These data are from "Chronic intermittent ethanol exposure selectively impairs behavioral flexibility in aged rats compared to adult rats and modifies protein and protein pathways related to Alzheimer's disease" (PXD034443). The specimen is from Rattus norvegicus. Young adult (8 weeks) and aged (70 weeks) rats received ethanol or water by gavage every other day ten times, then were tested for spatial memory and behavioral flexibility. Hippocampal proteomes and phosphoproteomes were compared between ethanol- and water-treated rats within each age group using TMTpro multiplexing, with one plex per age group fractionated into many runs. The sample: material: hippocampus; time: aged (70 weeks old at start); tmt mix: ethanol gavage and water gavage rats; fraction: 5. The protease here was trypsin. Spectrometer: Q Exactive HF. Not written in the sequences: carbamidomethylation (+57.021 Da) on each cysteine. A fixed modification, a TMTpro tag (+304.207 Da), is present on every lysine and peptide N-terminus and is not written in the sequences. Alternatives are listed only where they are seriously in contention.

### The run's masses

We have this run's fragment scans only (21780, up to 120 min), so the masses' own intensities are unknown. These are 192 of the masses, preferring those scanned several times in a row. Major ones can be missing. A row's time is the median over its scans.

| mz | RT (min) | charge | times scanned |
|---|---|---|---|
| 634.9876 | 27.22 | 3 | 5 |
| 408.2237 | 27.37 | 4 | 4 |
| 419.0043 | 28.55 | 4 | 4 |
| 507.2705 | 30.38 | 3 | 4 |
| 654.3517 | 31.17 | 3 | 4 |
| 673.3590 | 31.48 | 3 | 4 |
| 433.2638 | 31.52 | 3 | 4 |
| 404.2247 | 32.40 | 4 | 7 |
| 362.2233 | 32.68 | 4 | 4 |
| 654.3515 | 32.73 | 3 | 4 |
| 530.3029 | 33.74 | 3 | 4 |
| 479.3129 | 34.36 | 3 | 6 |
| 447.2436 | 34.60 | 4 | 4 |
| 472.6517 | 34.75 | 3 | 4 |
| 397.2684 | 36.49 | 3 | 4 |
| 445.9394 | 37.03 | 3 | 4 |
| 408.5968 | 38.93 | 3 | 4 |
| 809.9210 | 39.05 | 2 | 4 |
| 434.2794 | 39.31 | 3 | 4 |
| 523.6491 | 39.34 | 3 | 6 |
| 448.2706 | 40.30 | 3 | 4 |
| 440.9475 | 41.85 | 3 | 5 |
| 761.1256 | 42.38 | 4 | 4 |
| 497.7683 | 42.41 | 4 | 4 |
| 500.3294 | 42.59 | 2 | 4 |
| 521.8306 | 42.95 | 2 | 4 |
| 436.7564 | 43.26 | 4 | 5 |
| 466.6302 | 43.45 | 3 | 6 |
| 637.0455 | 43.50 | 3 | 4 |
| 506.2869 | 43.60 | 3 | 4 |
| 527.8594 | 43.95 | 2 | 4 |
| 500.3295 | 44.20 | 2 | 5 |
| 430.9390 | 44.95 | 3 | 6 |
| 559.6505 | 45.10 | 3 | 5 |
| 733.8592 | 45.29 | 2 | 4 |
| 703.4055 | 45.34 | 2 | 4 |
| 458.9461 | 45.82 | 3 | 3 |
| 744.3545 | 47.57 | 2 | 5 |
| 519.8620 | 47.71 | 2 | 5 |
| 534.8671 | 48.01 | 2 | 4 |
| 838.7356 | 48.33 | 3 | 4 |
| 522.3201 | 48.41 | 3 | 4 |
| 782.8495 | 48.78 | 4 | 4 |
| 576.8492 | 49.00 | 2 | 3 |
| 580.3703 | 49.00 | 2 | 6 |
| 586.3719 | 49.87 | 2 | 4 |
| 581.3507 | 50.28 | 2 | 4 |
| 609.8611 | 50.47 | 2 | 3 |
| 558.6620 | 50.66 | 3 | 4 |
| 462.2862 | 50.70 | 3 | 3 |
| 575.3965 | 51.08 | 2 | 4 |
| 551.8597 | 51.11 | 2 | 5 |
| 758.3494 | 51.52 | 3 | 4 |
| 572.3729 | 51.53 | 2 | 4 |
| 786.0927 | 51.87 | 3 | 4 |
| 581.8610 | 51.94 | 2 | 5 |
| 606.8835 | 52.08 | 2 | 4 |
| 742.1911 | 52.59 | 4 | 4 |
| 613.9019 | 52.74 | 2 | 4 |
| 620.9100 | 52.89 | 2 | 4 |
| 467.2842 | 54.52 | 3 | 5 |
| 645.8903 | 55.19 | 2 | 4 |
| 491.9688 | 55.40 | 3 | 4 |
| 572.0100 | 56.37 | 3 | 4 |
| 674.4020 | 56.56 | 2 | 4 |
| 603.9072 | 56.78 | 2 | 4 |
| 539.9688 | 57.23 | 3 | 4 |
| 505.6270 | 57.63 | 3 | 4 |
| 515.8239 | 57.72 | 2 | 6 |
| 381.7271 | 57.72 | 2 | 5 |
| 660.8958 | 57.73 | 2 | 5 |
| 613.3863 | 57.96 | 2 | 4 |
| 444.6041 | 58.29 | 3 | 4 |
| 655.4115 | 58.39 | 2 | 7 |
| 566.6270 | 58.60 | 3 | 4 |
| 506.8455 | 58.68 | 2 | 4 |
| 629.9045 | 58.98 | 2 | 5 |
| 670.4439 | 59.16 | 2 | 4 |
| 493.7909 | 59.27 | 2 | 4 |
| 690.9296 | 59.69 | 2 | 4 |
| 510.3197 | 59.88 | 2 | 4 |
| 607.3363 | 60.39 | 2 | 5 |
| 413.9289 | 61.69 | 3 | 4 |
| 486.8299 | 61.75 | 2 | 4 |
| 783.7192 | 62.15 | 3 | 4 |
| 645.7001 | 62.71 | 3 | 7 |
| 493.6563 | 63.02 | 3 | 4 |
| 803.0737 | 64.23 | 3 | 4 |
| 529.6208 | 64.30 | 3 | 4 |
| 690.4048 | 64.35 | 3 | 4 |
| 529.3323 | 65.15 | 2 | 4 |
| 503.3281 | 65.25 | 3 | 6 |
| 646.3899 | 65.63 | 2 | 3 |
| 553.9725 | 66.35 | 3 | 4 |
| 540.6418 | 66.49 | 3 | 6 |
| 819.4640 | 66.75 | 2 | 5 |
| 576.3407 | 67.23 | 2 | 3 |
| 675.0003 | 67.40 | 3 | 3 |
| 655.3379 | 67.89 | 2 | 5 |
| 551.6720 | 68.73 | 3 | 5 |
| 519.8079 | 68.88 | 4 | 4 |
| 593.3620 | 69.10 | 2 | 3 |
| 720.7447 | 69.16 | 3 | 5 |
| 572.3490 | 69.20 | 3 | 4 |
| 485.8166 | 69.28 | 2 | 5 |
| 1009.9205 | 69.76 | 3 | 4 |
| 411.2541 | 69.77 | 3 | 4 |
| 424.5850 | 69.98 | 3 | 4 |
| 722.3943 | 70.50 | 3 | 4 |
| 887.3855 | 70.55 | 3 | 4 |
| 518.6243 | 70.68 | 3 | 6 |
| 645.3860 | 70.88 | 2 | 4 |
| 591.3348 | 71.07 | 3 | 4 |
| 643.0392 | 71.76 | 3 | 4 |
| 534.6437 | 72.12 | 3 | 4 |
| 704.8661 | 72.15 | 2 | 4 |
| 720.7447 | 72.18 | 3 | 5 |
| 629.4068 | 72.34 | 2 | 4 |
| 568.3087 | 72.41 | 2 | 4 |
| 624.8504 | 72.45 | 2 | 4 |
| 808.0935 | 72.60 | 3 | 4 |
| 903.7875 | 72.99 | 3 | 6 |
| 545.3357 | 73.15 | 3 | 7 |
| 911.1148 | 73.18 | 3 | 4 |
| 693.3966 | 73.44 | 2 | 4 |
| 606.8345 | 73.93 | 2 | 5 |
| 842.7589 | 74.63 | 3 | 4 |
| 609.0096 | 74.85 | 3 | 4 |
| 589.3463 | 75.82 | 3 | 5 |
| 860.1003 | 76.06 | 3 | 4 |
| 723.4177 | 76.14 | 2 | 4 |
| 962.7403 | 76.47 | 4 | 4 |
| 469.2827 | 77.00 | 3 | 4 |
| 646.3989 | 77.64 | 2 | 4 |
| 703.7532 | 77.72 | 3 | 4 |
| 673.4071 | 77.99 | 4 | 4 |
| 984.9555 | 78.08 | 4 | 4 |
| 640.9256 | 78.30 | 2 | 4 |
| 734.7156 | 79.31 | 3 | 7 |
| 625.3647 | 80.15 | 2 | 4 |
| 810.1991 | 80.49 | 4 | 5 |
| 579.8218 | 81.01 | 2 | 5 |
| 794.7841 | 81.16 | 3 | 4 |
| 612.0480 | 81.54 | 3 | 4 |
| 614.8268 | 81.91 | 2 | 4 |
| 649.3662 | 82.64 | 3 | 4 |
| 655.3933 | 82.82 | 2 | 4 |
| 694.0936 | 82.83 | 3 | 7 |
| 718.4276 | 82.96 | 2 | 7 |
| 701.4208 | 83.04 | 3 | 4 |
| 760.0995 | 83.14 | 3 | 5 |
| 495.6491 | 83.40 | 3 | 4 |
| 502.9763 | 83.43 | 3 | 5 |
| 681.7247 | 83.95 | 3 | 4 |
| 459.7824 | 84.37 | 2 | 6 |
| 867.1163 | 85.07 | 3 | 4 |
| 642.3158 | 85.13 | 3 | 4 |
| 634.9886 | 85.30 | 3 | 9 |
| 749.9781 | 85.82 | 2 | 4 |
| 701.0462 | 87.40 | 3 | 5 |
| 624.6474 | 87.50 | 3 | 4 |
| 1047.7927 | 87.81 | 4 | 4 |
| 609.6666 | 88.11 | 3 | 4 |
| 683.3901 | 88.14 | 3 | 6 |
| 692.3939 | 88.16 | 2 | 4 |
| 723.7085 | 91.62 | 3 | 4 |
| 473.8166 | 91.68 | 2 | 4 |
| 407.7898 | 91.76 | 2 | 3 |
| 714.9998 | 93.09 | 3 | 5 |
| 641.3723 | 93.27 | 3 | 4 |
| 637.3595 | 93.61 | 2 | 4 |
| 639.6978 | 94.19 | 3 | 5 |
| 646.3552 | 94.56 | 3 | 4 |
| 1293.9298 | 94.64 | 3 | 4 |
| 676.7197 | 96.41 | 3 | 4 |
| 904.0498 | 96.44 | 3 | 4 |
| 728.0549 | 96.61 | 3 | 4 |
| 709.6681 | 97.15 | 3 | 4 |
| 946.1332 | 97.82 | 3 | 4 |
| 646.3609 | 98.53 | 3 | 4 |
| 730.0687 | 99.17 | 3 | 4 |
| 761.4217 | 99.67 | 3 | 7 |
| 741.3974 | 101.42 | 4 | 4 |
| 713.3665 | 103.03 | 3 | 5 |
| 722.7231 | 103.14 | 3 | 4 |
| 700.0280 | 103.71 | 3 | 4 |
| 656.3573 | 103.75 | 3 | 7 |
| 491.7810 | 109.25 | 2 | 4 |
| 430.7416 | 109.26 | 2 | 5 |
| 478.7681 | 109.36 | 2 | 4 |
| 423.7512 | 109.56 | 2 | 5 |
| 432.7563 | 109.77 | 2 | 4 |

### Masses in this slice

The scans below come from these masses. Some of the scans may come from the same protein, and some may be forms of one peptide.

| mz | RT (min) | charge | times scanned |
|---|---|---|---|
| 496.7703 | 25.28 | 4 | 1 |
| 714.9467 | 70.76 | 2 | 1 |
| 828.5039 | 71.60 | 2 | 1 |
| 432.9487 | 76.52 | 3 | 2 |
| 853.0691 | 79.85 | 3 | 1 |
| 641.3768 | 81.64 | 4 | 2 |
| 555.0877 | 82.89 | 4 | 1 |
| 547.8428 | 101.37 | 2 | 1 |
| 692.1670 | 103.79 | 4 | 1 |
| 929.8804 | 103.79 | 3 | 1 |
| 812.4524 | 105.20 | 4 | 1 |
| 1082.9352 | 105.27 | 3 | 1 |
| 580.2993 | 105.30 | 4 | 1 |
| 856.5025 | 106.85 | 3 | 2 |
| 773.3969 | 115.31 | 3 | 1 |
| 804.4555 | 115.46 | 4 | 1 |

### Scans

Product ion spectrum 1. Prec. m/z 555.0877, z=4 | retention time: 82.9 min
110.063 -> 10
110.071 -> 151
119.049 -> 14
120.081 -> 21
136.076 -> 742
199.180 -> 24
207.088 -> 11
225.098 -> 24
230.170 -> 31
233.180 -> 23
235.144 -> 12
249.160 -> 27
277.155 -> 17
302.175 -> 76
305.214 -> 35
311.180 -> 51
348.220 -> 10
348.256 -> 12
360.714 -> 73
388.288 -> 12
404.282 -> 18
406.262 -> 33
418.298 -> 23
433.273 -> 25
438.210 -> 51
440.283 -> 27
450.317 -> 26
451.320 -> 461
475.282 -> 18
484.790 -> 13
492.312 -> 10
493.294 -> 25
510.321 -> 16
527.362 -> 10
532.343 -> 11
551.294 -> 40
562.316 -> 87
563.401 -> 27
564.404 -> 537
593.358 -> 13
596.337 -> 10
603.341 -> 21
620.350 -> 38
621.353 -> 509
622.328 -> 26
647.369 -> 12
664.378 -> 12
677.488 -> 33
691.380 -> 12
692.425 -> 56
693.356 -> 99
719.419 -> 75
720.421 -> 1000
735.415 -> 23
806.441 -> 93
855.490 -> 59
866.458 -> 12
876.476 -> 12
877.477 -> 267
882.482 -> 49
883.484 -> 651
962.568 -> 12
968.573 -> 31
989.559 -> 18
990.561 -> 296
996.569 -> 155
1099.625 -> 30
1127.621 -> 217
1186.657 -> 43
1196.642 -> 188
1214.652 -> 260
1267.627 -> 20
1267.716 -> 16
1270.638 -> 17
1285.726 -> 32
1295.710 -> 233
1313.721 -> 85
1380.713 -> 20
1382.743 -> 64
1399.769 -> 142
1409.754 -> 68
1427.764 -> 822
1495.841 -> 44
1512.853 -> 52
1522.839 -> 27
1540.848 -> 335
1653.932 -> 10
Ranked matches: {"QEMIAIHSVNLLLK": "99%"}
Protein: Vacuolar protein sorting 13 homolog C (Vps13c, A0A8I5ZMR7)
Peak annotations: 110.071 imm. H, 207.088 internal HS-H2O, 225.098 internal HS, 305.214 intact tag, 433.273 b1, 438.210 internal HSVN, 451.320 y1, 562.316 b2, 564.404 y2, 677.488 y3, 693.356 b3, 806.441 b4, 877.477 b5, 962.568 a6, 990.561 b6, 1099.625 a7, 1127.621 b7, 1186.657 a8, 1196.642 b8-H2O, 1214.652 b8, 1285.726 a9, 1295.710 b9-H2O, 1313.721 b9, 1399.769 a10, 1409.754 b10-H2O, 1427.764 b10, 1512.853 a11, 1522.839 b11-H2O, 1540.848 b11, 1653.932 b12

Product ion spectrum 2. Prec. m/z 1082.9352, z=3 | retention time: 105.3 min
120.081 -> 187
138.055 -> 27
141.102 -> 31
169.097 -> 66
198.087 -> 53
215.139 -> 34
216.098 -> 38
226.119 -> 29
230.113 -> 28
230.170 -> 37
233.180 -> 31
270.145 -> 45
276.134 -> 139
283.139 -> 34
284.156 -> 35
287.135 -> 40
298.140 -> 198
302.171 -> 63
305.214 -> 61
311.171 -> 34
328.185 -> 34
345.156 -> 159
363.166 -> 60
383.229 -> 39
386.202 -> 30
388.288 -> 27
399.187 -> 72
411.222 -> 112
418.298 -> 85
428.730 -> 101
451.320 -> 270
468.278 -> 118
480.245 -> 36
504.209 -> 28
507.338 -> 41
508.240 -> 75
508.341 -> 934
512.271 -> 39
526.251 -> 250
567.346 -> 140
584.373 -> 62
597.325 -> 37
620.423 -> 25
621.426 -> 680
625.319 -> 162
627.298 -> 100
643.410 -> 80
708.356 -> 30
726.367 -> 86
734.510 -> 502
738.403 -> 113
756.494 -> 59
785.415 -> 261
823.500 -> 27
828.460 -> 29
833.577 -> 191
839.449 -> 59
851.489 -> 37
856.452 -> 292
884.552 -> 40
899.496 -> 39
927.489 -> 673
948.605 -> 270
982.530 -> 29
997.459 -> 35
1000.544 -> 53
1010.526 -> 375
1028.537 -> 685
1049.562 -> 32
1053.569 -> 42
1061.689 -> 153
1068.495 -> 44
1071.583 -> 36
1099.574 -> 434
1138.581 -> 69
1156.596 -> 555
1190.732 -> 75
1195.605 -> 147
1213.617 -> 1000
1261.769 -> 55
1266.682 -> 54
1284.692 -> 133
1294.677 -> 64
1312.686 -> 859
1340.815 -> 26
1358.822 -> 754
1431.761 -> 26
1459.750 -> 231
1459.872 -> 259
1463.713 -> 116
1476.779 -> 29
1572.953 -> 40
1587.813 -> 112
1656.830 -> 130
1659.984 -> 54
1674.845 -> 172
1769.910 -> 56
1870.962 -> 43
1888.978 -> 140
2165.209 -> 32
Ranked matches: {"YVW(+31.99)AATAGGVFQSITPAEIDVIIGK": "90%"}
Protein: Profilin-2 (Pfn2, Q9EPC6)
Peak annotations: 120.081 imm. F, 141.102 internal PA-CO, 169.097 internal PA, 198.087 internal QS-H2O, 215.139 internal IT, 216.098 internal QS, 230.113 internal TAG, 270.145 internal TPA, 276.134 internal FQ, 287.135 internal TAGG, 298.140 internal PAE, 302.171 internal SIT, 305.214 intact tag, 328.185 internal IDV, 345.156 internal FQS-H2O, 363.166 internal FQS, 383.229 internal ITPA, 399.187 internal TPAE, 411.222 internal PAEI, 451.320 y1, 468.278 b1, 508.341 y2, 526.251 internal PAEID, 567.346 b2, 621.426 y3, 625.319 internal PAEIDV, 734.510 y4, 785.415 b3, 828.460 a4, 833.577 y5, 856.452 b4, 899.496 a5, 927.489 b5, 948.605 y6, 1000.544 a6, 1010.526 b6-H2O, 1028.537 b6, 1061.689 y7, 1071.583 a7, 1099.574 b7, 1138.581 b8-H2O, 1156.596 b8, 1190.732 y8, 1195.605 b9-H2O, 1213.617 b9, 1261.769 y9, 1284.692 a10, 1294.677 b10-H2O, 1312.686 b10, 1340.815 y10-H2O, 1358.822 y10, 1431.761 a11, 1459.750 b11, 1459.872 y11, 1572.953 y12, 1587.813 b12, 1656.830 b13-H2O, 1659.984 y13, 1674.845 b13, 1769.910 b14-H2O, 1870.962 b15-H2O, 1888.978 b15

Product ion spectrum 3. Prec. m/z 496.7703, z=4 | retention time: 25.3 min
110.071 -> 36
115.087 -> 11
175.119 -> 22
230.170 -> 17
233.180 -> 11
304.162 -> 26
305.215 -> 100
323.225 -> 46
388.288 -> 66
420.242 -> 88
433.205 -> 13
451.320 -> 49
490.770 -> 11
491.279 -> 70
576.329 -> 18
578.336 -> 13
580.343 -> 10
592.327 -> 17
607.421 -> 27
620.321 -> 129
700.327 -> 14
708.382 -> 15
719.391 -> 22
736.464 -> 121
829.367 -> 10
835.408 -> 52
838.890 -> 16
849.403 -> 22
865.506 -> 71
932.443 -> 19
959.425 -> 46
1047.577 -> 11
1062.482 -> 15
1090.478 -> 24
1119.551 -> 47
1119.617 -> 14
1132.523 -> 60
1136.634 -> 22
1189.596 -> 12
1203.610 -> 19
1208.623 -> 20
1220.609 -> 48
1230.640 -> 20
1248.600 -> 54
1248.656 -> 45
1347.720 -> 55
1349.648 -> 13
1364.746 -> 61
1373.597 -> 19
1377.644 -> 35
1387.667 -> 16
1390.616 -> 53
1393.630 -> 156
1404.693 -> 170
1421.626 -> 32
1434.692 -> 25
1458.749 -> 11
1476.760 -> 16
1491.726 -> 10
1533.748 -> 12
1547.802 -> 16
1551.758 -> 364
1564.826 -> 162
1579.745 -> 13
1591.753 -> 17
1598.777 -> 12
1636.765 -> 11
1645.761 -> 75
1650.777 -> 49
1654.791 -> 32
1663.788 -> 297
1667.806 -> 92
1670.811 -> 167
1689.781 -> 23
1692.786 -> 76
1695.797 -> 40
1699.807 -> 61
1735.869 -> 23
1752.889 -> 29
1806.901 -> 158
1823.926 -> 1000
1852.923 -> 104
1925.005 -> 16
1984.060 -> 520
Ranked matches: {"DAEVERDEERK": "99%"}
Protein: Myosin heavy chain 14 (Myh14, A0A8I6A9A3)
Peak annotations: 305.215 intact tag, 420.242 b1, 451.320 y1, 490.770 y5++, 491.279 b2, 592.327 a3, 607.421 y2, 620.321 b3, 719.391 b4, 736.464 y3, 865.506 y4, 1119.551 b7, 1119.617 y6-NH3, 1136.634 y6, 1220.609 a8, 1248.600 b8, 1248.656 y7-NH3, 1347.720 y8-NH3, 1349.648 a9, 1364.746 y8, 1377.644 b9, 1476.760 y9-NH3, 1533.748 b10, 1547.802 y10-NH3, 1564.826 y10, 1984.060 p

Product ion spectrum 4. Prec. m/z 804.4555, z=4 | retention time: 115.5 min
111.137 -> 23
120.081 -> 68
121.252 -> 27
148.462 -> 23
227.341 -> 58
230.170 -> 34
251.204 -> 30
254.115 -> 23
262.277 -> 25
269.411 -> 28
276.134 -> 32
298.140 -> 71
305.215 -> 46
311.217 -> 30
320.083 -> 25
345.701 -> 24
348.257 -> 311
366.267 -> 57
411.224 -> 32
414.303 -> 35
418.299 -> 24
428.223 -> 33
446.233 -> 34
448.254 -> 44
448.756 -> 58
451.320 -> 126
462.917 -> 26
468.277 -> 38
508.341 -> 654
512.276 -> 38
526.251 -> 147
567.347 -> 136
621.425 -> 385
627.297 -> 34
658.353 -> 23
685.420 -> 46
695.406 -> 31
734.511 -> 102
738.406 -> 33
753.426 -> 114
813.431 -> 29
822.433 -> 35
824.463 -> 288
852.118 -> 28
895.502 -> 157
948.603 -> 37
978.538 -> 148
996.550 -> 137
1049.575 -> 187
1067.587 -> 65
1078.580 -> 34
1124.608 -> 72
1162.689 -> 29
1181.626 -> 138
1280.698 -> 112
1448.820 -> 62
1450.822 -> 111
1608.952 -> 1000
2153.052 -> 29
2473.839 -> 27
Compared with scan 2, the neutral mass is about 31.99 Da lighter. Shared peaks include that scan's b1, b2, y1, y2, y3, y4 and y6. Moved by the same mass: that scan's b3 to 753.426, b4 to 824.463, b5 to 895.502, b6 to 996.550, b7 to 1067.587.
Ranked matches: {"YVWAATAGGVFQSITPAEIDVIIGK": "99%"}
Protein: Profilin-2 (Pfn2, Q9EPC6)
Peak annotations: 120.081 imm. F, 276.134 internal FQ, 298.140 internal PAE, 305.215 intact tag, 311.217 y3++, 411.224 internal PAEI, 451.320 y1, 468.277 b1, 508.341 y2, 526.251 internal PAEID, 567.347 b2, 621.425 y3, 734.511 y4, 753.426 b3, 824.463 b4, 895.502 b5, 948.603 y6, 978.538 b6-H2O, 996.550 b6, 1049.575 b7-H2O, 1067.587 b7, 1124.608 b8, 1181.626 b9, 1280.698 b10

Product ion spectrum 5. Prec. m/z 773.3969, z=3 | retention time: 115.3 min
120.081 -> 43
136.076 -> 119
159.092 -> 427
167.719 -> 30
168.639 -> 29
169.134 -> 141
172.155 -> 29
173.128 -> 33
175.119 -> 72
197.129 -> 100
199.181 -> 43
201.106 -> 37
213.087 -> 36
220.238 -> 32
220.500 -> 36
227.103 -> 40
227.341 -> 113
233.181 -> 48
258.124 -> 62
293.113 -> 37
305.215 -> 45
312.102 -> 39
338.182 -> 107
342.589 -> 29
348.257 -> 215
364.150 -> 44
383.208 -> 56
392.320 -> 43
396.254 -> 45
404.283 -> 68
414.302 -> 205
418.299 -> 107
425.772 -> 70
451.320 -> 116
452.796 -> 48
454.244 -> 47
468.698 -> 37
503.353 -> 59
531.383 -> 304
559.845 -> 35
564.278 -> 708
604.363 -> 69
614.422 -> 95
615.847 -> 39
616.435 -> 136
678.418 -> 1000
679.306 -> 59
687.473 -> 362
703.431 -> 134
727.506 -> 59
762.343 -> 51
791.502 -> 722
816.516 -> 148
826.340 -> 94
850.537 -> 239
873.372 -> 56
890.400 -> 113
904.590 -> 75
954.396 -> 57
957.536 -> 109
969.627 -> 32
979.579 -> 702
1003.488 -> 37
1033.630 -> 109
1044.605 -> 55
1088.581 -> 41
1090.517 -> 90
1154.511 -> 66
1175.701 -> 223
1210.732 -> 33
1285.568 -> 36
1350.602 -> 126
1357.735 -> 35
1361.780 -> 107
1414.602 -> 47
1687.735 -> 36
Ranked matches: {"LLM(+15.99)LIEMSLQM(+15.99)DPEYR": "99%"}
Protein: Vesicle-fusing ATPase (Nsf, Q9QUL6)
Peak annotations: 136.076 imm. Y, 175.119 y1, 305.215 intact tag, 338.182 y2, 418.299 b1, 468.698 y7-H2O++, 531.383 b2, 564.278 y4, 614.422 b3-CH4SO, 678.418 b3, 679.306 y5, 727.506 b4-CH4SO, 762.343 y6-CH4SO, 791.502 b4, 826.340 y6, 890.400 y7-CH4SO, 904.590 b5, 954.396 y7, 969.627 b6-CH4SO, 1003.488 y8-CH4SO, 1033.630 b6, 1090.517 y9-CH4SO, 1154.511 y9, 1350.602 y11-CH4SO, 1414.602 y11

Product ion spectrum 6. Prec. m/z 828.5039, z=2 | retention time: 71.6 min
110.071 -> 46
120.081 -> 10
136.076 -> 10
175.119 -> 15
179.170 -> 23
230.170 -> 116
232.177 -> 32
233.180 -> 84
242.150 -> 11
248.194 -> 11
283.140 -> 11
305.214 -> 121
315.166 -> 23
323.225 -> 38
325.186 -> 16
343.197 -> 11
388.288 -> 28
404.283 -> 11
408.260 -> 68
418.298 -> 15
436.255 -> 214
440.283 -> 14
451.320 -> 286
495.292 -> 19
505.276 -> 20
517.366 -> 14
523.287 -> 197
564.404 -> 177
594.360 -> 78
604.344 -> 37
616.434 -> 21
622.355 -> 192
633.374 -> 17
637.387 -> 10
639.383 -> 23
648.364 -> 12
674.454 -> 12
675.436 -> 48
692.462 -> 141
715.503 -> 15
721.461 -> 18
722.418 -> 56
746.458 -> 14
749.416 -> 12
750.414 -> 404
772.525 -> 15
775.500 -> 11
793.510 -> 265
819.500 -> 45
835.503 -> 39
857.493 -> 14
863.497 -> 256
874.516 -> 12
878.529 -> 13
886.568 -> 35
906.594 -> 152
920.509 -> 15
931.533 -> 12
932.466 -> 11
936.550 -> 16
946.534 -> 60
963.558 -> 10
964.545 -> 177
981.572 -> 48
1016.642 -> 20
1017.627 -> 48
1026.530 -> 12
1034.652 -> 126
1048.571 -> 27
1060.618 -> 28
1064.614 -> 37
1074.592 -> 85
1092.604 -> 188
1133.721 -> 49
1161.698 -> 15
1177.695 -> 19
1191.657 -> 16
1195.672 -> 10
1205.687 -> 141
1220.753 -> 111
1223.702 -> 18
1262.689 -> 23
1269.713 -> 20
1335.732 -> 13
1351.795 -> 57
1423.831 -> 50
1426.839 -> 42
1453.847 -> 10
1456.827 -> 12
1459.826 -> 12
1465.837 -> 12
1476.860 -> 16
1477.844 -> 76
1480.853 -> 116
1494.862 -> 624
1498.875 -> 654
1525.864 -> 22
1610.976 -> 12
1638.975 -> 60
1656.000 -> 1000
Ranked matches: {"MSVQLTQLK": "99%"}
Protein: Vacuolar protein sorting 13 homolog C (Vps13c, A0A8I5ZMR7)
Peak annotations: 242.150 internal QL, 305.214 intact tag, 315.166 internal SVQ, 325.186 internal QLT-H2O, 343.197 internal QLT, 408.260 a1, 436.255 b1, 451.320 y1, 495.292 a2, 505.276 b2-H2O, 523.287 b2, 564.404 y2, 594.360 a3, 604.344 b3-H2O, 622.355 b3, 674.454 y3-H2O, 675.436 y3-NH3, 692.462 y3, 722.418 a4, 750.414 b4, 775.500 y4-H2O, 793.510 y4, 819.500 p-H2O++, 835.503 a5, 863.497 b5, 906.594 y5, 936.550 a6, 946.534 b6-H2O, 964.545 b6, 1016.642 y6-H2O, 1017.627 y6-NH3, 1034.652 y6, 1064.614 a7, 1074.592 b7-H2O, 1092.604 b7, 1133.721 y7, 1177.695 a8, 1205.687 b8, 1220.753 y8, 1656.000 p

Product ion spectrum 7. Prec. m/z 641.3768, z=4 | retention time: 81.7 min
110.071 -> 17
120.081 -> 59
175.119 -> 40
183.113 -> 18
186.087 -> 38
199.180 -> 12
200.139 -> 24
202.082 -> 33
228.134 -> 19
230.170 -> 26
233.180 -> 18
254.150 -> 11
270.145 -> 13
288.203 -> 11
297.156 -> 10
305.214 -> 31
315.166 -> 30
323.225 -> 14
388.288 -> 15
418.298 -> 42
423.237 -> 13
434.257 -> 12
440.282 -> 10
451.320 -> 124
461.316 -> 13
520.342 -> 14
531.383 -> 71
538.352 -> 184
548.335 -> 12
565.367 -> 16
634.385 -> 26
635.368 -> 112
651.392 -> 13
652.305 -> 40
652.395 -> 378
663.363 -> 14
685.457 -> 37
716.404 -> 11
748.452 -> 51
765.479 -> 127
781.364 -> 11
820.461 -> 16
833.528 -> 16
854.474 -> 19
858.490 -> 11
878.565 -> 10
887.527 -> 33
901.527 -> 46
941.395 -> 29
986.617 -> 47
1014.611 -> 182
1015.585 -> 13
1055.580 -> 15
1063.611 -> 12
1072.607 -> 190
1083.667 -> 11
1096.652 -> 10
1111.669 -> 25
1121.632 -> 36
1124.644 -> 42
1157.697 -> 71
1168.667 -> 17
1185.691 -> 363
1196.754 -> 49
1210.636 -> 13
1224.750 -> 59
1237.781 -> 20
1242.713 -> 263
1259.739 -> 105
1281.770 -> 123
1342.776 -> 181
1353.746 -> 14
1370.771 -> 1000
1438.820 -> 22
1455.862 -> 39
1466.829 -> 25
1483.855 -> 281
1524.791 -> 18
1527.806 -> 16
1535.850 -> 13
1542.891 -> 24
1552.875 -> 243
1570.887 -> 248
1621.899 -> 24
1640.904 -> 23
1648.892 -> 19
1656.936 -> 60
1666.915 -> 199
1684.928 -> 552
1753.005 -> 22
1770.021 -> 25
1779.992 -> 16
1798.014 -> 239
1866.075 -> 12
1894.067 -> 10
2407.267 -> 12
Ranked matches: {"RPTVEQGLGQLSNLLNSK": "99%"}
Protein: Plexin-B1 (Plxnb1, D3ZDX5)
Peak annotations: 186.087 internal QG, 200.139 internal NL-CO, 202.082 internal SN, 228.134 internal NL, 297.156 internal LSN-H2O, 305.214 intact tag, 315.166 internal LSN, 451.320 y1, 461.316 b1, 520.342 y2-H2O, 538.352 y2, 634.385 y3-H2O, 635.368 y3-NH3, 652.395 y3, 748.452 y4-NH3, 765.479 y4, 878.565 y5, 887.527 b5, 1015.585 b6, 1055.580 b7-NH3, 1072.607 b7, 1157.697 a8, 1168.667 b8-NH3, 1185.691 b8, 1242.713 b9, 1342.776 a10, 1353.746 b10-NH3, 1370.771 b10, 1455.862 a11, 1466.829 b11-NH3, 1483.855 b11, 1542.891 a12, 1552.875 b12-H2O, 1570.887 b12, 1656.936 a13, 1666.915 b13-H2O, 1684.928 b13, 1770.021 a14, 1779.992 b14-H2O, 1798.014 b14, 1894.067 b15-NH3

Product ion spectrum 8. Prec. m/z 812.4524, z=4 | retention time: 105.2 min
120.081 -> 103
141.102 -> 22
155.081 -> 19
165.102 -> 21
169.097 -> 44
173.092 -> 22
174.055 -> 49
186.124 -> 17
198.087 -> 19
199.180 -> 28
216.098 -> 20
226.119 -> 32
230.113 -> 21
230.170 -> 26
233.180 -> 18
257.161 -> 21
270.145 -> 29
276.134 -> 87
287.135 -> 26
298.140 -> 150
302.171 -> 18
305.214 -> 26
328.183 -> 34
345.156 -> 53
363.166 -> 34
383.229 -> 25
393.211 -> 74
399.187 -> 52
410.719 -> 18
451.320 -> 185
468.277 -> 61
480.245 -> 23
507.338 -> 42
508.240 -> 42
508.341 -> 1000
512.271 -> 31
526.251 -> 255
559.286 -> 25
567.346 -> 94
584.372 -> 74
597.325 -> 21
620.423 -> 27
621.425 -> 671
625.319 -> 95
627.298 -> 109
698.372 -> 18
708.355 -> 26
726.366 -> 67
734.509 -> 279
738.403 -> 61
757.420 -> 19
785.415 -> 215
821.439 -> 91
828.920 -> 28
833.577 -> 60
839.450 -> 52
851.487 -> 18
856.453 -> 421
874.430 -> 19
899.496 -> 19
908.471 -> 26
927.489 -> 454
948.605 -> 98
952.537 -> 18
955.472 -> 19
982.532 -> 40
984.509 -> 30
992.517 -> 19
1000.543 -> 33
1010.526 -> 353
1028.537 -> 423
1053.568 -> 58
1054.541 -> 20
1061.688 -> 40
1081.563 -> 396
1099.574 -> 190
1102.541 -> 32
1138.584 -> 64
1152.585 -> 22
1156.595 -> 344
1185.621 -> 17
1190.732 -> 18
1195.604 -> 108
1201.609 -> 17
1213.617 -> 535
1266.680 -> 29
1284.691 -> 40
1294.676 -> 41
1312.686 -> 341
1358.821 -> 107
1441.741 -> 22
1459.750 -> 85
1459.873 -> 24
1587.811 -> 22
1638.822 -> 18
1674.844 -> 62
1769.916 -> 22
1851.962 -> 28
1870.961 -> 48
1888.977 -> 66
The same neutral mass as scan 2, in a different charge state and at about the same time. Shared peaks include that scan's y3, y4, y5, y6, y7, y8, y10 and y11.
Ranked matches: {"YVW(+31.99)AATAGGVFQSITPAEIDVIIGK": "90%"}
Protein: Profilin-2 (Pfn2, Q9EPC6)
Peak annotations: 120.081 imm. F, 141.102 internal PA-CO, 155.081 internal AT-H2O, 169.097 internal PA, 173.092 internal AT, 198.087 internal QS-H2O, 216.098 internal QS, 230.113 internal TAG, 270.145 internal TPA, 276.134 internal FQ, 287.135 internal TAGG, 298.140 internal PAE, 302.171 internal SIT, 305.214 intact tag, 345.156 internal FQS-H2O, 363.166 internal FQS, 383.229 internal ITPA, 399.187 internal TPAE, 451.320 y1, 468.277 b1, 508.341 y2, 526.251 internal PAEID, 567.346 b2, 621.425 y3, 625.319 internal PAEIDV, 734.509 y4, 757.420 a3, 785.415 b3, 833.577 y5, 856.453 b4, 899.496 a5, 927.489 b5, 948.605 y6, 1000.543 a6, 1010.526 b6-H2O, 1028.537 b6, 1061.688 y7, 1081.563 b7-H2O, 1099.574 b7, 1138.584 b8-H2O, 1156.595 b8, 1185.621 a9, 1190.732 y8, 1195.604 b9-H2O, 1213.617 b9, 1284.691 a10, 1294.676 b10-H2O, 1312.686 b10, 1358.821 y10, 1441.741 b11-H2O, 1459.750 b11, 1459.873 y11, 1587.811 b12, 1674.844 b13, 1769.916 b14-H2O, 1870.961 b15-H2O, 1888.977 b15

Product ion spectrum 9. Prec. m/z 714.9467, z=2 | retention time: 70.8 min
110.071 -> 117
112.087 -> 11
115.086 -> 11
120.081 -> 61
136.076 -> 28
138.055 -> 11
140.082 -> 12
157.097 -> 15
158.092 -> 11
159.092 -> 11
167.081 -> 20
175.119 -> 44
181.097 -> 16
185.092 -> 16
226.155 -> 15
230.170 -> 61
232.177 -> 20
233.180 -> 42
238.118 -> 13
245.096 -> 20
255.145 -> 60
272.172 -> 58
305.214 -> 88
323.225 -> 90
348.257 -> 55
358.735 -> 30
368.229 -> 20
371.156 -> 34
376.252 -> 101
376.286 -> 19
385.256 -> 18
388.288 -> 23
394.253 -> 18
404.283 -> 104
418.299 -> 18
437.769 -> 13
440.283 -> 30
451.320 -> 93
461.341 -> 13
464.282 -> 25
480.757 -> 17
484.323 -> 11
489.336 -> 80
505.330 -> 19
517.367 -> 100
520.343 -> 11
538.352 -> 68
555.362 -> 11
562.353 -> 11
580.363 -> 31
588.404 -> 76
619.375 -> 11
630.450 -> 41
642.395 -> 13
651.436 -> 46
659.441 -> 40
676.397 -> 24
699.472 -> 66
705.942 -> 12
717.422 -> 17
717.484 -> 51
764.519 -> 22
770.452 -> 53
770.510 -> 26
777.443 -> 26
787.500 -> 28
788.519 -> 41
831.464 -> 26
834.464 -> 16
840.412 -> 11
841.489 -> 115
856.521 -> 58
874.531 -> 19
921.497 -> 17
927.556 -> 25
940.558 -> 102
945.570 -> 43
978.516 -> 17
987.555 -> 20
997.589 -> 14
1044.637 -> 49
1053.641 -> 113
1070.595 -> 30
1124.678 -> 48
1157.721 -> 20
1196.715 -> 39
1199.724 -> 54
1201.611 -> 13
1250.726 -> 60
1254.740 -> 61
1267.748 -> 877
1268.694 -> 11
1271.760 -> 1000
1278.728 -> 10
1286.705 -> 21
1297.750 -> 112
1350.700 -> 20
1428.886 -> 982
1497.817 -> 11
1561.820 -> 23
Ranked matches: {"ALVAGASAVLPR": "99%"}
Protein: Phosphatidylinositol glycan anchor biosynthesis, class O (Pigo, A0ABK0LN10)
Peak annotations: 112.087 imm. R-NH3, 158.092 y1-NH3, 175.119 y1, 255.145 y2-NH3, 272.172 y2, 305.214 intact tag, 348.257 a1, 368.229 y3-NH3, 376.252 b1, 385.256 y3, 461.341 a2, 484.323 y4, 489.336 b2, 555.362 y5, 588.404 b3, 642.395 y6, 659.441 b4, 705.942 p-H2O++, 770.452 y8, 787.500 b6, 841.489 y9, 856.521 b7-H2O, 874.531 b7, 927.556 b8-H2O, 940.558 y10, 945.570 b8, 1044.637 b9, 1053.641 y11, 1157.721 b10, 1428.886 p

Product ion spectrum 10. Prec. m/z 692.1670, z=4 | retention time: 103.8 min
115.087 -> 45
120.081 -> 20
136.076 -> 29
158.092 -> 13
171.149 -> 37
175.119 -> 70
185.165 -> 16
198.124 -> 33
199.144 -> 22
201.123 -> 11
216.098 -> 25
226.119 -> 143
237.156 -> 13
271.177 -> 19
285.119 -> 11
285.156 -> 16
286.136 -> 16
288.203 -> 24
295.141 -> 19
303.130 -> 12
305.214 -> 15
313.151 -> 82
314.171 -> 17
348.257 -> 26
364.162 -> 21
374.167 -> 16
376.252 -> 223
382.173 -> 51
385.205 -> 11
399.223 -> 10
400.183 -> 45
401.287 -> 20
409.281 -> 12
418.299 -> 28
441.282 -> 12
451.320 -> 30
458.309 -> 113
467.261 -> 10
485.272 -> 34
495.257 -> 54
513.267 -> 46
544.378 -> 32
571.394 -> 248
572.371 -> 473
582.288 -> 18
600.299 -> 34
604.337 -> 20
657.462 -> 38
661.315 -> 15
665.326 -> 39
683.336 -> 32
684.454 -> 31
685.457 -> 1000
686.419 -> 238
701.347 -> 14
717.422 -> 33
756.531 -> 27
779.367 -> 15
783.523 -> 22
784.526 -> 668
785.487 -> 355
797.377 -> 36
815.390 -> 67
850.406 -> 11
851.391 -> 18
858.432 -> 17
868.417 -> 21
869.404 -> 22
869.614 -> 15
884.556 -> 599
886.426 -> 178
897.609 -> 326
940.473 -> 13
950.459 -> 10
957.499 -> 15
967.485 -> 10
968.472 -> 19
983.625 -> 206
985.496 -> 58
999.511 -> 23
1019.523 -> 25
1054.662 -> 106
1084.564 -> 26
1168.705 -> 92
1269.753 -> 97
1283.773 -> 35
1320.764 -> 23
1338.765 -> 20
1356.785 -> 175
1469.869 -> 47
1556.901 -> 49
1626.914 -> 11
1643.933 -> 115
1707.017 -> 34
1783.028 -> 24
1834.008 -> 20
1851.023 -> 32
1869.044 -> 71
Ranked matches: {"APVIVIPQSSLSTNAVVVDLGLIR": "99%"}
Protein: Vacuolar protein sorting 13 homolog C (Vps13c, A0A8I5ZMR7)
Peak annotations: 158.092 y1-NH3, 171.149 internal VV-CO, 175.119 y1, 198.124 internal PQ-CO, 199.144 internal VV, 201.123 internal SL, 216.098 internal QS, 226.119 internal PQ, 271.177 y2-NH3, 285.119 internal QSS-H2O, 285.156 internal NAV, 288.203 y2, 295.141 internal PQS-H2O, 303.130 internal QSS, 305.214 intact tag, 313.151 internal PQS, 314.171 internal VVD, 348.257 a1, 374.167 internal STNA, 376.252 b1, 385.205 internal VDLG, 399.223 internal DLGL, 400.183 internal PQSS, 401.287 y3, 409.281 internal PVIV, 441.282 y4-NH3, 458.309 y4, 513.267 internal PQSSL, 544.378 a3, 571.394 y5, 572.371 b3, 600.299 internal PQSSLS, 657.462 a4, 685.457 b4, 686.419 y6, 756.531 a5, 784.526 b5, 785.487 y7, 869.614 a6, 884.556 y8, 897.609 b6, 983.625 y9, 1054.662 y10, 1168.705 y11, 1269.753 y12, 1338.765 y13-H2O, 1356.785 y13, 1469.869 y14, 1556.901 y15, 1626.914 y16-NH3, 1643.933 y16, 1783.028 b15, 1851.023 y18-H2O, 1869.044 y18

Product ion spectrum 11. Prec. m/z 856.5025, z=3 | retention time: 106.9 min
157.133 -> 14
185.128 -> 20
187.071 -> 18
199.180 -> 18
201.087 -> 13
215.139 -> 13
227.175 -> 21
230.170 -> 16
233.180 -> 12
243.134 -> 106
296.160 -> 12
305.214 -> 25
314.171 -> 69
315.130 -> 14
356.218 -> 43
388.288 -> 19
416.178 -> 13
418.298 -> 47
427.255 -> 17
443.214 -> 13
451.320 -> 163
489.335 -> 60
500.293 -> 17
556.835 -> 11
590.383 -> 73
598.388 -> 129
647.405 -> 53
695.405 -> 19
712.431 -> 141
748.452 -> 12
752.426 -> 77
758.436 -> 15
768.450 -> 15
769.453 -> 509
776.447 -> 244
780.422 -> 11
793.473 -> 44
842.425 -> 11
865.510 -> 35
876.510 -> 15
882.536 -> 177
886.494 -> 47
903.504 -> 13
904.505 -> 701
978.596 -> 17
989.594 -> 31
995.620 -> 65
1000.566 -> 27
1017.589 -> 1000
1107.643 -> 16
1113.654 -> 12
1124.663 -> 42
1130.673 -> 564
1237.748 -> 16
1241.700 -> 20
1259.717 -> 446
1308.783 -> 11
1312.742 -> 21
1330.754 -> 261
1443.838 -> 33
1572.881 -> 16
Ranked matches: {"IATGEQLLEALELLGNFK": "99%"}
Protein: Vesicle-fusing ATPase (Nsf, Q9QUL6)
Peak annotations: 157.133 internal AL-CO, 185.128 internal AL, 187.071 internal GE, 199.180 internal LL-CO, 201.087 internal EA, 215.139 internal LE-CO, 227.175 internal LL, 243.134 internal LE, 296.160 internal LEA-H2O, 305.214 intact tag, 314.171 internal LEA, 315.130 internal GEQ, 356.218 internal LLE, 416.178 internal TGEQ, 418.298 b1, 427.255 internal LLEA, 443.214 internal EALE, 451.320 y1, 489.335 b2, 590.383 b3, 598.388 y2, 647.405 b4, 695.405 y3-NH3, 712.431 y3, 748.452 a5, 752.426 y4-NH3, 758.436 b5-H2O, 769.453 y4, 776.447 b5, 865.510 y5-NH3, 876.510 a6, 882.536 y5, 886.494 b6-H2O, 904.505 b6, 978.596 y6-NH3, 989.594 a7, 995.620 y6, 1000.566 b7-NH3, 1017.589 b7, 1107.643 y7-NH3, 1113.654 b8-NH3, 1124.663 y7, 1130.673 b8, 1237.748 y8, 1241.700 b9-H2O, 1259.717 b9, 1308.783 y9, 1312.742 b10-H2O, 1330.754 b10, 1443.838 b11, 1572.881 b12

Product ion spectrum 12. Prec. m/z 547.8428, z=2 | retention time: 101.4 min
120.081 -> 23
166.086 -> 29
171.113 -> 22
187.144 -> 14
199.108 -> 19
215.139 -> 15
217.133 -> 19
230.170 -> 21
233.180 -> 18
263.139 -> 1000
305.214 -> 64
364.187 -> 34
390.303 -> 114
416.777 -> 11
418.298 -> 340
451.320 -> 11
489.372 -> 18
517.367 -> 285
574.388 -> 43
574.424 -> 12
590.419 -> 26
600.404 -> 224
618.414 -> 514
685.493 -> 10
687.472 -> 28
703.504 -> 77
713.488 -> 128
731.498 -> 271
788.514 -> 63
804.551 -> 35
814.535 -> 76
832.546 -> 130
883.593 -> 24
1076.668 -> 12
Ranked matches: {"IVTLTPF": "99%"}
Protein: Vacuolar protein sorting 13 homolog C (Vps13c, A0A8I5ZMR7)
Peak annotations: 120.081 imm. F, 166.086 y1, 171.113 internal TP-CO, 187.144 internal TL-CO, 199.108 internal TP, 215.139 internal TL, 263.139 y2, 305.214 intact tag, 364.187 y3, 390.303 a1, 418.298 b1, 489.372 a2, 517.367 b2, 590.419 a3, 600.404 b3-H2O, 618.414 b3, 703.504 a4, 713.488 b4-H2O, 731.498 b4, 804.551 a5, 814.535 b5-H2O, 832.546 b5

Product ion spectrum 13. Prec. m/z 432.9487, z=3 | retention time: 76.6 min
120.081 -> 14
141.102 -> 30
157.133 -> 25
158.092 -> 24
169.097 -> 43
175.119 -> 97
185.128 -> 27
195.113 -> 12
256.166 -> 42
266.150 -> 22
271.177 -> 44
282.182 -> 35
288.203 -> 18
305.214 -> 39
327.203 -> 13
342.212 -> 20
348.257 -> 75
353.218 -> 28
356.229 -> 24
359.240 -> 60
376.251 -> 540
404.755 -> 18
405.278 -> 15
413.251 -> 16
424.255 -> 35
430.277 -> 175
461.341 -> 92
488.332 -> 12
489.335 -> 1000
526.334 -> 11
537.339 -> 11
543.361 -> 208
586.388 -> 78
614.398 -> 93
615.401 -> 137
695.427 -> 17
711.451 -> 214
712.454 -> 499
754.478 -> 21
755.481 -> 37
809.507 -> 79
Ranked matches: {"ALPPALAALR": "99%"}
Protein: Geranylgeranyl transferase type-2 subunit alpha (Rabggta, Q08602)
Peak annotations: 141.102 internal PA-CO, 157.133 internal AL-CO, 158.092 y1-NH3, 169.097 internal PA, 175.119 y1, 185.128 internal AL, 195.113 internal PP, 256.166 internal ALA, 266.150 internal PPA, 271.177 y2-NH3, 282.182 internal PAL, 288.203 y2, 305.214 intact tag, 327.203 internal ALAA, 342.212 y3-NH3, 348.257 a1, 353.218 internal PALA, 356.229 y7++, 359.240 y3, 376.251 b1, 404.755 y8++, 413.251 y4-NH3, 424.255 internal PALAA, 430.277 y4, 461.341 a2, 489.335 b2, 526.334 y5-NH3, 537.339 internal PALAAL, 543.361 y5, 586.388 b3, 614.398 y6, 711.451 y7, 754.478 b5

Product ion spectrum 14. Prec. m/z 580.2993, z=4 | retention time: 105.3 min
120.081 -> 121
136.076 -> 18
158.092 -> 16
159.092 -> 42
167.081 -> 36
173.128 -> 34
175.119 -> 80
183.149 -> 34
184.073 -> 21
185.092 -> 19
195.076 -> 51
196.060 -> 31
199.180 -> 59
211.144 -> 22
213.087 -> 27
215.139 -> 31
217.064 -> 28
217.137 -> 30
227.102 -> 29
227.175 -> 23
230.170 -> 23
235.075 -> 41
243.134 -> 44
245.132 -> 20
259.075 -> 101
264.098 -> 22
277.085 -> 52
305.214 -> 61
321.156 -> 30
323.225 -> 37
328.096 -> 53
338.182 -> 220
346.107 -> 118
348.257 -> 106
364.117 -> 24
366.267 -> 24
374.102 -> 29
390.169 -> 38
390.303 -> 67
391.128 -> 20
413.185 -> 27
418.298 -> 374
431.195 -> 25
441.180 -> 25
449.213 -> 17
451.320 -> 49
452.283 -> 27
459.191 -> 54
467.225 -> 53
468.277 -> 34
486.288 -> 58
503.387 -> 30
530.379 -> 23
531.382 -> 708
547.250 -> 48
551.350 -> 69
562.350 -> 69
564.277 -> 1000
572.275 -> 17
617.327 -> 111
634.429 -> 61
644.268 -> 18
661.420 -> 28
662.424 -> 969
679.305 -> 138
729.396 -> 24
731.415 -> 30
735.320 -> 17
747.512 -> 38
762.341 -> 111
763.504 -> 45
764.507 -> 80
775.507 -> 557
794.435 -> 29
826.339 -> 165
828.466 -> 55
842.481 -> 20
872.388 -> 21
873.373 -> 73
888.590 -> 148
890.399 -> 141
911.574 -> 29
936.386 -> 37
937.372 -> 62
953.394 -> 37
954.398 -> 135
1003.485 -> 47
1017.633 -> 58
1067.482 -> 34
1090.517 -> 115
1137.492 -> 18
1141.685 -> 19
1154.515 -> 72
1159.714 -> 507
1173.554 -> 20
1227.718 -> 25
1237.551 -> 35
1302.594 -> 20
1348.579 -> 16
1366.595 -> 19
The same neutral mass as scan 5, in a different charge state, but 10 min earlier. A modification may sit on another residue here, which would move the fragments between the two sites. Recurring here: scan 5's b2, y1, y2, y4, y5, y6, y7 and y9.
Ranked matches: {"LLMLIEM(+15.99)SLQM(+15.99)DPEYR": "99%"}
Protein: Vesicle-fusing ATPase (Nsf, Q9QUL6)
Peak annotations: 136.076 imm. Y, 158.092 y1-NH3, 175.119 y1, 185.092 internal DP-CO, 199.180 internal LI-CO, 213.087 internal DP, 215.139 internal IE-CO, 217.064 internal M(+15.99)S-H2O, 217.137 internal LM-CO, 227.102 internal PE, 227.175 internal LI, 235.075 internal M(+15.99)S, 243.134 internal IE, 245.132 internal LM, 259.075 internal EM(+15.99)-H2O, 277.085 internal EM(+15.99), 305.214 intact tag, 321.156 y2-NH3, 338.182 y2, 346.107 internal EM(+15.99)S-H2O, 364.117 internal EM(+15.99)S, 390.169 internal IEM(+15.99), 390.303 a1, 391.128 internal QM(+15.99)D, 418.298 b1, 449.213 y3-H2O, 467.225 y3, 503.387 a2, 531.382 b2, 547.250 y4-NH3, 564.277 y4, 634.429 a3, 662.424 b3, 679.305 y5, 747.512 a4, 762.341 y6-CH4SO, 775.507 b4, 826.339 y6, 888.590 b5, 890.399 y7-CH4SO, 936.386 y7-H2O, 937.372 y7-NH3, 954.398 y7, 1003.485 y8-CH4SO, 1017.633 b6, 1067.482 y8, 1090.517 y9-CH4SO, 1137.492 y9-NH3, 1154.515 y9, 1237.551 y10-CH4SO, 1366.595 y11-CH4SO

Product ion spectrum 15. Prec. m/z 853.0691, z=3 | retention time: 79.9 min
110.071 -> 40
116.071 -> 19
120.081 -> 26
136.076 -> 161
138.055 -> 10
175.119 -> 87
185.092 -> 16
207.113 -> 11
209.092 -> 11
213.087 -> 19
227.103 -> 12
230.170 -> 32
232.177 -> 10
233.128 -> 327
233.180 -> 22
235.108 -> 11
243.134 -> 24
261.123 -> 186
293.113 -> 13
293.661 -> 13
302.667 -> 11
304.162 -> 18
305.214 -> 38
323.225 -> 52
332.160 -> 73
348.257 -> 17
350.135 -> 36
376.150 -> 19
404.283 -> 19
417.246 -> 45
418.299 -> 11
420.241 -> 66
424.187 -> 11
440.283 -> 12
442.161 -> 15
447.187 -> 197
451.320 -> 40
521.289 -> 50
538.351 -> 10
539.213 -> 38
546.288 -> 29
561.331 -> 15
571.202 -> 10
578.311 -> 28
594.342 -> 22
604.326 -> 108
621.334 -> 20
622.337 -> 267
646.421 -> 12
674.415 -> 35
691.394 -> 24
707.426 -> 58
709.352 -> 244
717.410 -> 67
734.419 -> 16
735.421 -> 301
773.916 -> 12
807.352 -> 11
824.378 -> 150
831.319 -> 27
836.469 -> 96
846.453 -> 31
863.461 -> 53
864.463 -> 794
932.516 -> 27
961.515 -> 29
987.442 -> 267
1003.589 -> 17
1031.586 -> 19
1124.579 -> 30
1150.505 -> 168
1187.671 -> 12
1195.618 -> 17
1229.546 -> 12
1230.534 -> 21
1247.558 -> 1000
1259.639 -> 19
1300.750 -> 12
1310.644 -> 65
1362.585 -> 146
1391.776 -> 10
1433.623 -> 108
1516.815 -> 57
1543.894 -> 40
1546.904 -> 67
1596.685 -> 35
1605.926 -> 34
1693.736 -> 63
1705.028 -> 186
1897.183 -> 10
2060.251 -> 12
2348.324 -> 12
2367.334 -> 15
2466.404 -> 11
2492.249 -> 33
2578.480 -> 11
Ranked matches: {"DTTLEPYADPYYDYEIER": "99%"}
Protein: Zinc finger CCCH domain-containing protein 18 (Zc3h18, Q6TQE1)
Peak annotations: 136.076 imm. Y, 175.119 y1, 185.092 internal DP-CO, 207.113 internal YA-CO, 209.092 internal EP-H2O, 213.087 internal DP, 227.103 internal EP, 233.128 internal PY-CO, 235.108 internal YA, 243.134 internal LE, 261.123 internal PY, 293.113 internal YE, 304.162 y2, 305.214 intact tag, 332.160 internal PYA, 350.135 internal YAD, 376.150 internal DPY, 417.246 y3, 420.241 b1, 424.187 internal PYY, 442.161 internal YYD, 447.187 internal PYAD, 521.289 b2, 539.213 internal DPYY, 546.288 y4, 571.202 internal YDYE, 594.342 a3, 604.326 b3-H2O, 622.337 b3, 707.426 a4, 709.352 y5, 717.410 b4-H2O, 735.421 b4, 807.352 y6-NH3, 824.378 y6, 831.319 internal PYYDYE, 836.469 a5, 846.453 b5-H2O, 864.463 b5, 961.515 b6, 987.442 y7, 1124.579 b7, 1150.505 y8, 1195.618 b8, 1229.546 y9-H2O, 1230.534 y9-NH3, 1247.558 y9, 1310.644 b9, 1362.585 y10, 1433.623 y11, 1596.685 y12, 1693.736 y13

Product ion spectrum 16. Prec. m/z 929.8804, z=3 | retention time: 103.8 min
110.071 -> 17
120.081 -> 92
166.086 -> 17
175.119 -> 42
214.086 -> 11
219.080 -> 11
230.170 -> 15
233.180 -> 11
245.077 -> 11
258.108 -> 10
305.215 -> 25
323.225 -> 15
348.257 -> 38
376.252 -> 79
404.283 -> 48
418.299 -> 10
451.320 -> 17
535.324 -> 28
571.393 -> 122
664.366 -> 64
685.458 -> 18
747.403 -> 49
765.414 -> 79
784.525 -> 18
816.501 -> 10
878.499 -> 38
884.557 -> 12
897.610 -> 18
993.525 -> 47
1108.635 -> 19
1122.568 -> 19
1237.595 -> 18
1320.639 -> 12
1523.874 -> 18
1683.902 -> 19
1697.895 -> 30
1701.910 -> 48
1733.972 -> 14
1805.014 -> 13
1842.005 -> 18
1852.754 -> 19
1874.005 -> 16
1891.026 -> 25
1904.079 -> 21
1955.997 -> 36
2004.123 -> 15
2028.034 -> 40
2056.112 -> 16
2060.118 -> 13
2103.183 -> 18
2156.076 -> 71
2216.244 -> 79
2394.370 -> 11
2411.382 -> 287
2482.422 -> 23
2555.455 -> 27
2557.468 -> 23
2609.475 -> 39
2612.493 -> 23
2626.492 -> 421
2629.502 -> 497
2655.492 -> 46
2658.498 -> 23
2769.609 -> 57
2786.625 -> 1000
Ranked matches: no reliable match

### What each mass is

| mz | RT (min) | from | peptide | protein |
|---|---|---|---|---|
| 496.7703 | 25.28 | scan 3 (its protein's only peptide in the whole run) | DAEVERDEERK | Myh14 (rests on one peptide) |
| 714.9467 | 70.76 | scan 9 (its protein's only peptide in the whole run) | ALVAGASAVLPR | Pigo (rests on one peptide) |
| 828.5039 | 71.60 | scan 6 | MSVQLTQLK | Vps13c |
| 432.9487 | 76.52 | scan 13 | ALPPALAALR | Rabggta |
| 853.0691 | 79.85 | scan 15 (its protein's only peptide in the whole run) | DTTLEPYADPYYDYEIER | Zc3h18 (rests on one peptide) |
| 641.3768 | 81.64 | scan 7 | RPTVEQGLGQLSNLLNSK | Plxnb1 |
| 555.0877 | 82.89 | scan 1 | QEMIAIHSVNLLLK | Vps13c |
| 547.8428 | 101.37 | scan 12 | IVTLTPF | Vps13c |
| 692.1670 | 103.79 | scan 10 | APVIVIPQSSLSTNAVVVDLGLIR | Vps13c |
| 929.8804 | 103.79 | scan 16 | not assigned | - |
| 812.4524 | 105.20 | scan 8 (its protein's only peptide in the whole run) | YVW(+31.99)AATAGGVFQSITPAEIDVIIGK | Pfn2 (rests on one peptide) |
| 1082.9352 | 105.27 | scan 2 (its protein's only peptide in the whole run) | YVW(+31.99)AATAGGVFQSITPAEIDVIIGK | Pfn2 (rests on one peptide) |
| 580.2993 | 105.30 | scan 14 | LLMLIEM(+15.99)SLQM(+15.99)DPEYR | Nsf |
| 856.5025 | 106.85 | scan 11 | IATGEQLLEALELLGNFK | Nsf |
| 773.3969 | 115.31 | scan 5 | LLM(+15.99)LIEMSLQM(+15.99)DPEYR | Nsf |
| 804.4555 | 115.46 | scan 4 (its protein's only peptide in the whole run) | YVWAATAGGVFQSITPAEIDVIIGK | Pfn2 (rests on one peptide) |

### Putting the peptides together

- Scans 1, 6, 10 and 12: 4 peptides of Vacuolar protein sorting 13 homolog C (Vps13c, A0A8I5ZMR7). These scans cover residues 1222-1245, 1781-1789, 2837-2843 and 3325-3338 of its 3718 residues.
- Scans 5, 11 and 14: 2 peptides of Vesicle-fusing ATPase (Nsf, Q9QUL6). These scans cover residues 670-687 and 710-725 of its 744 residues.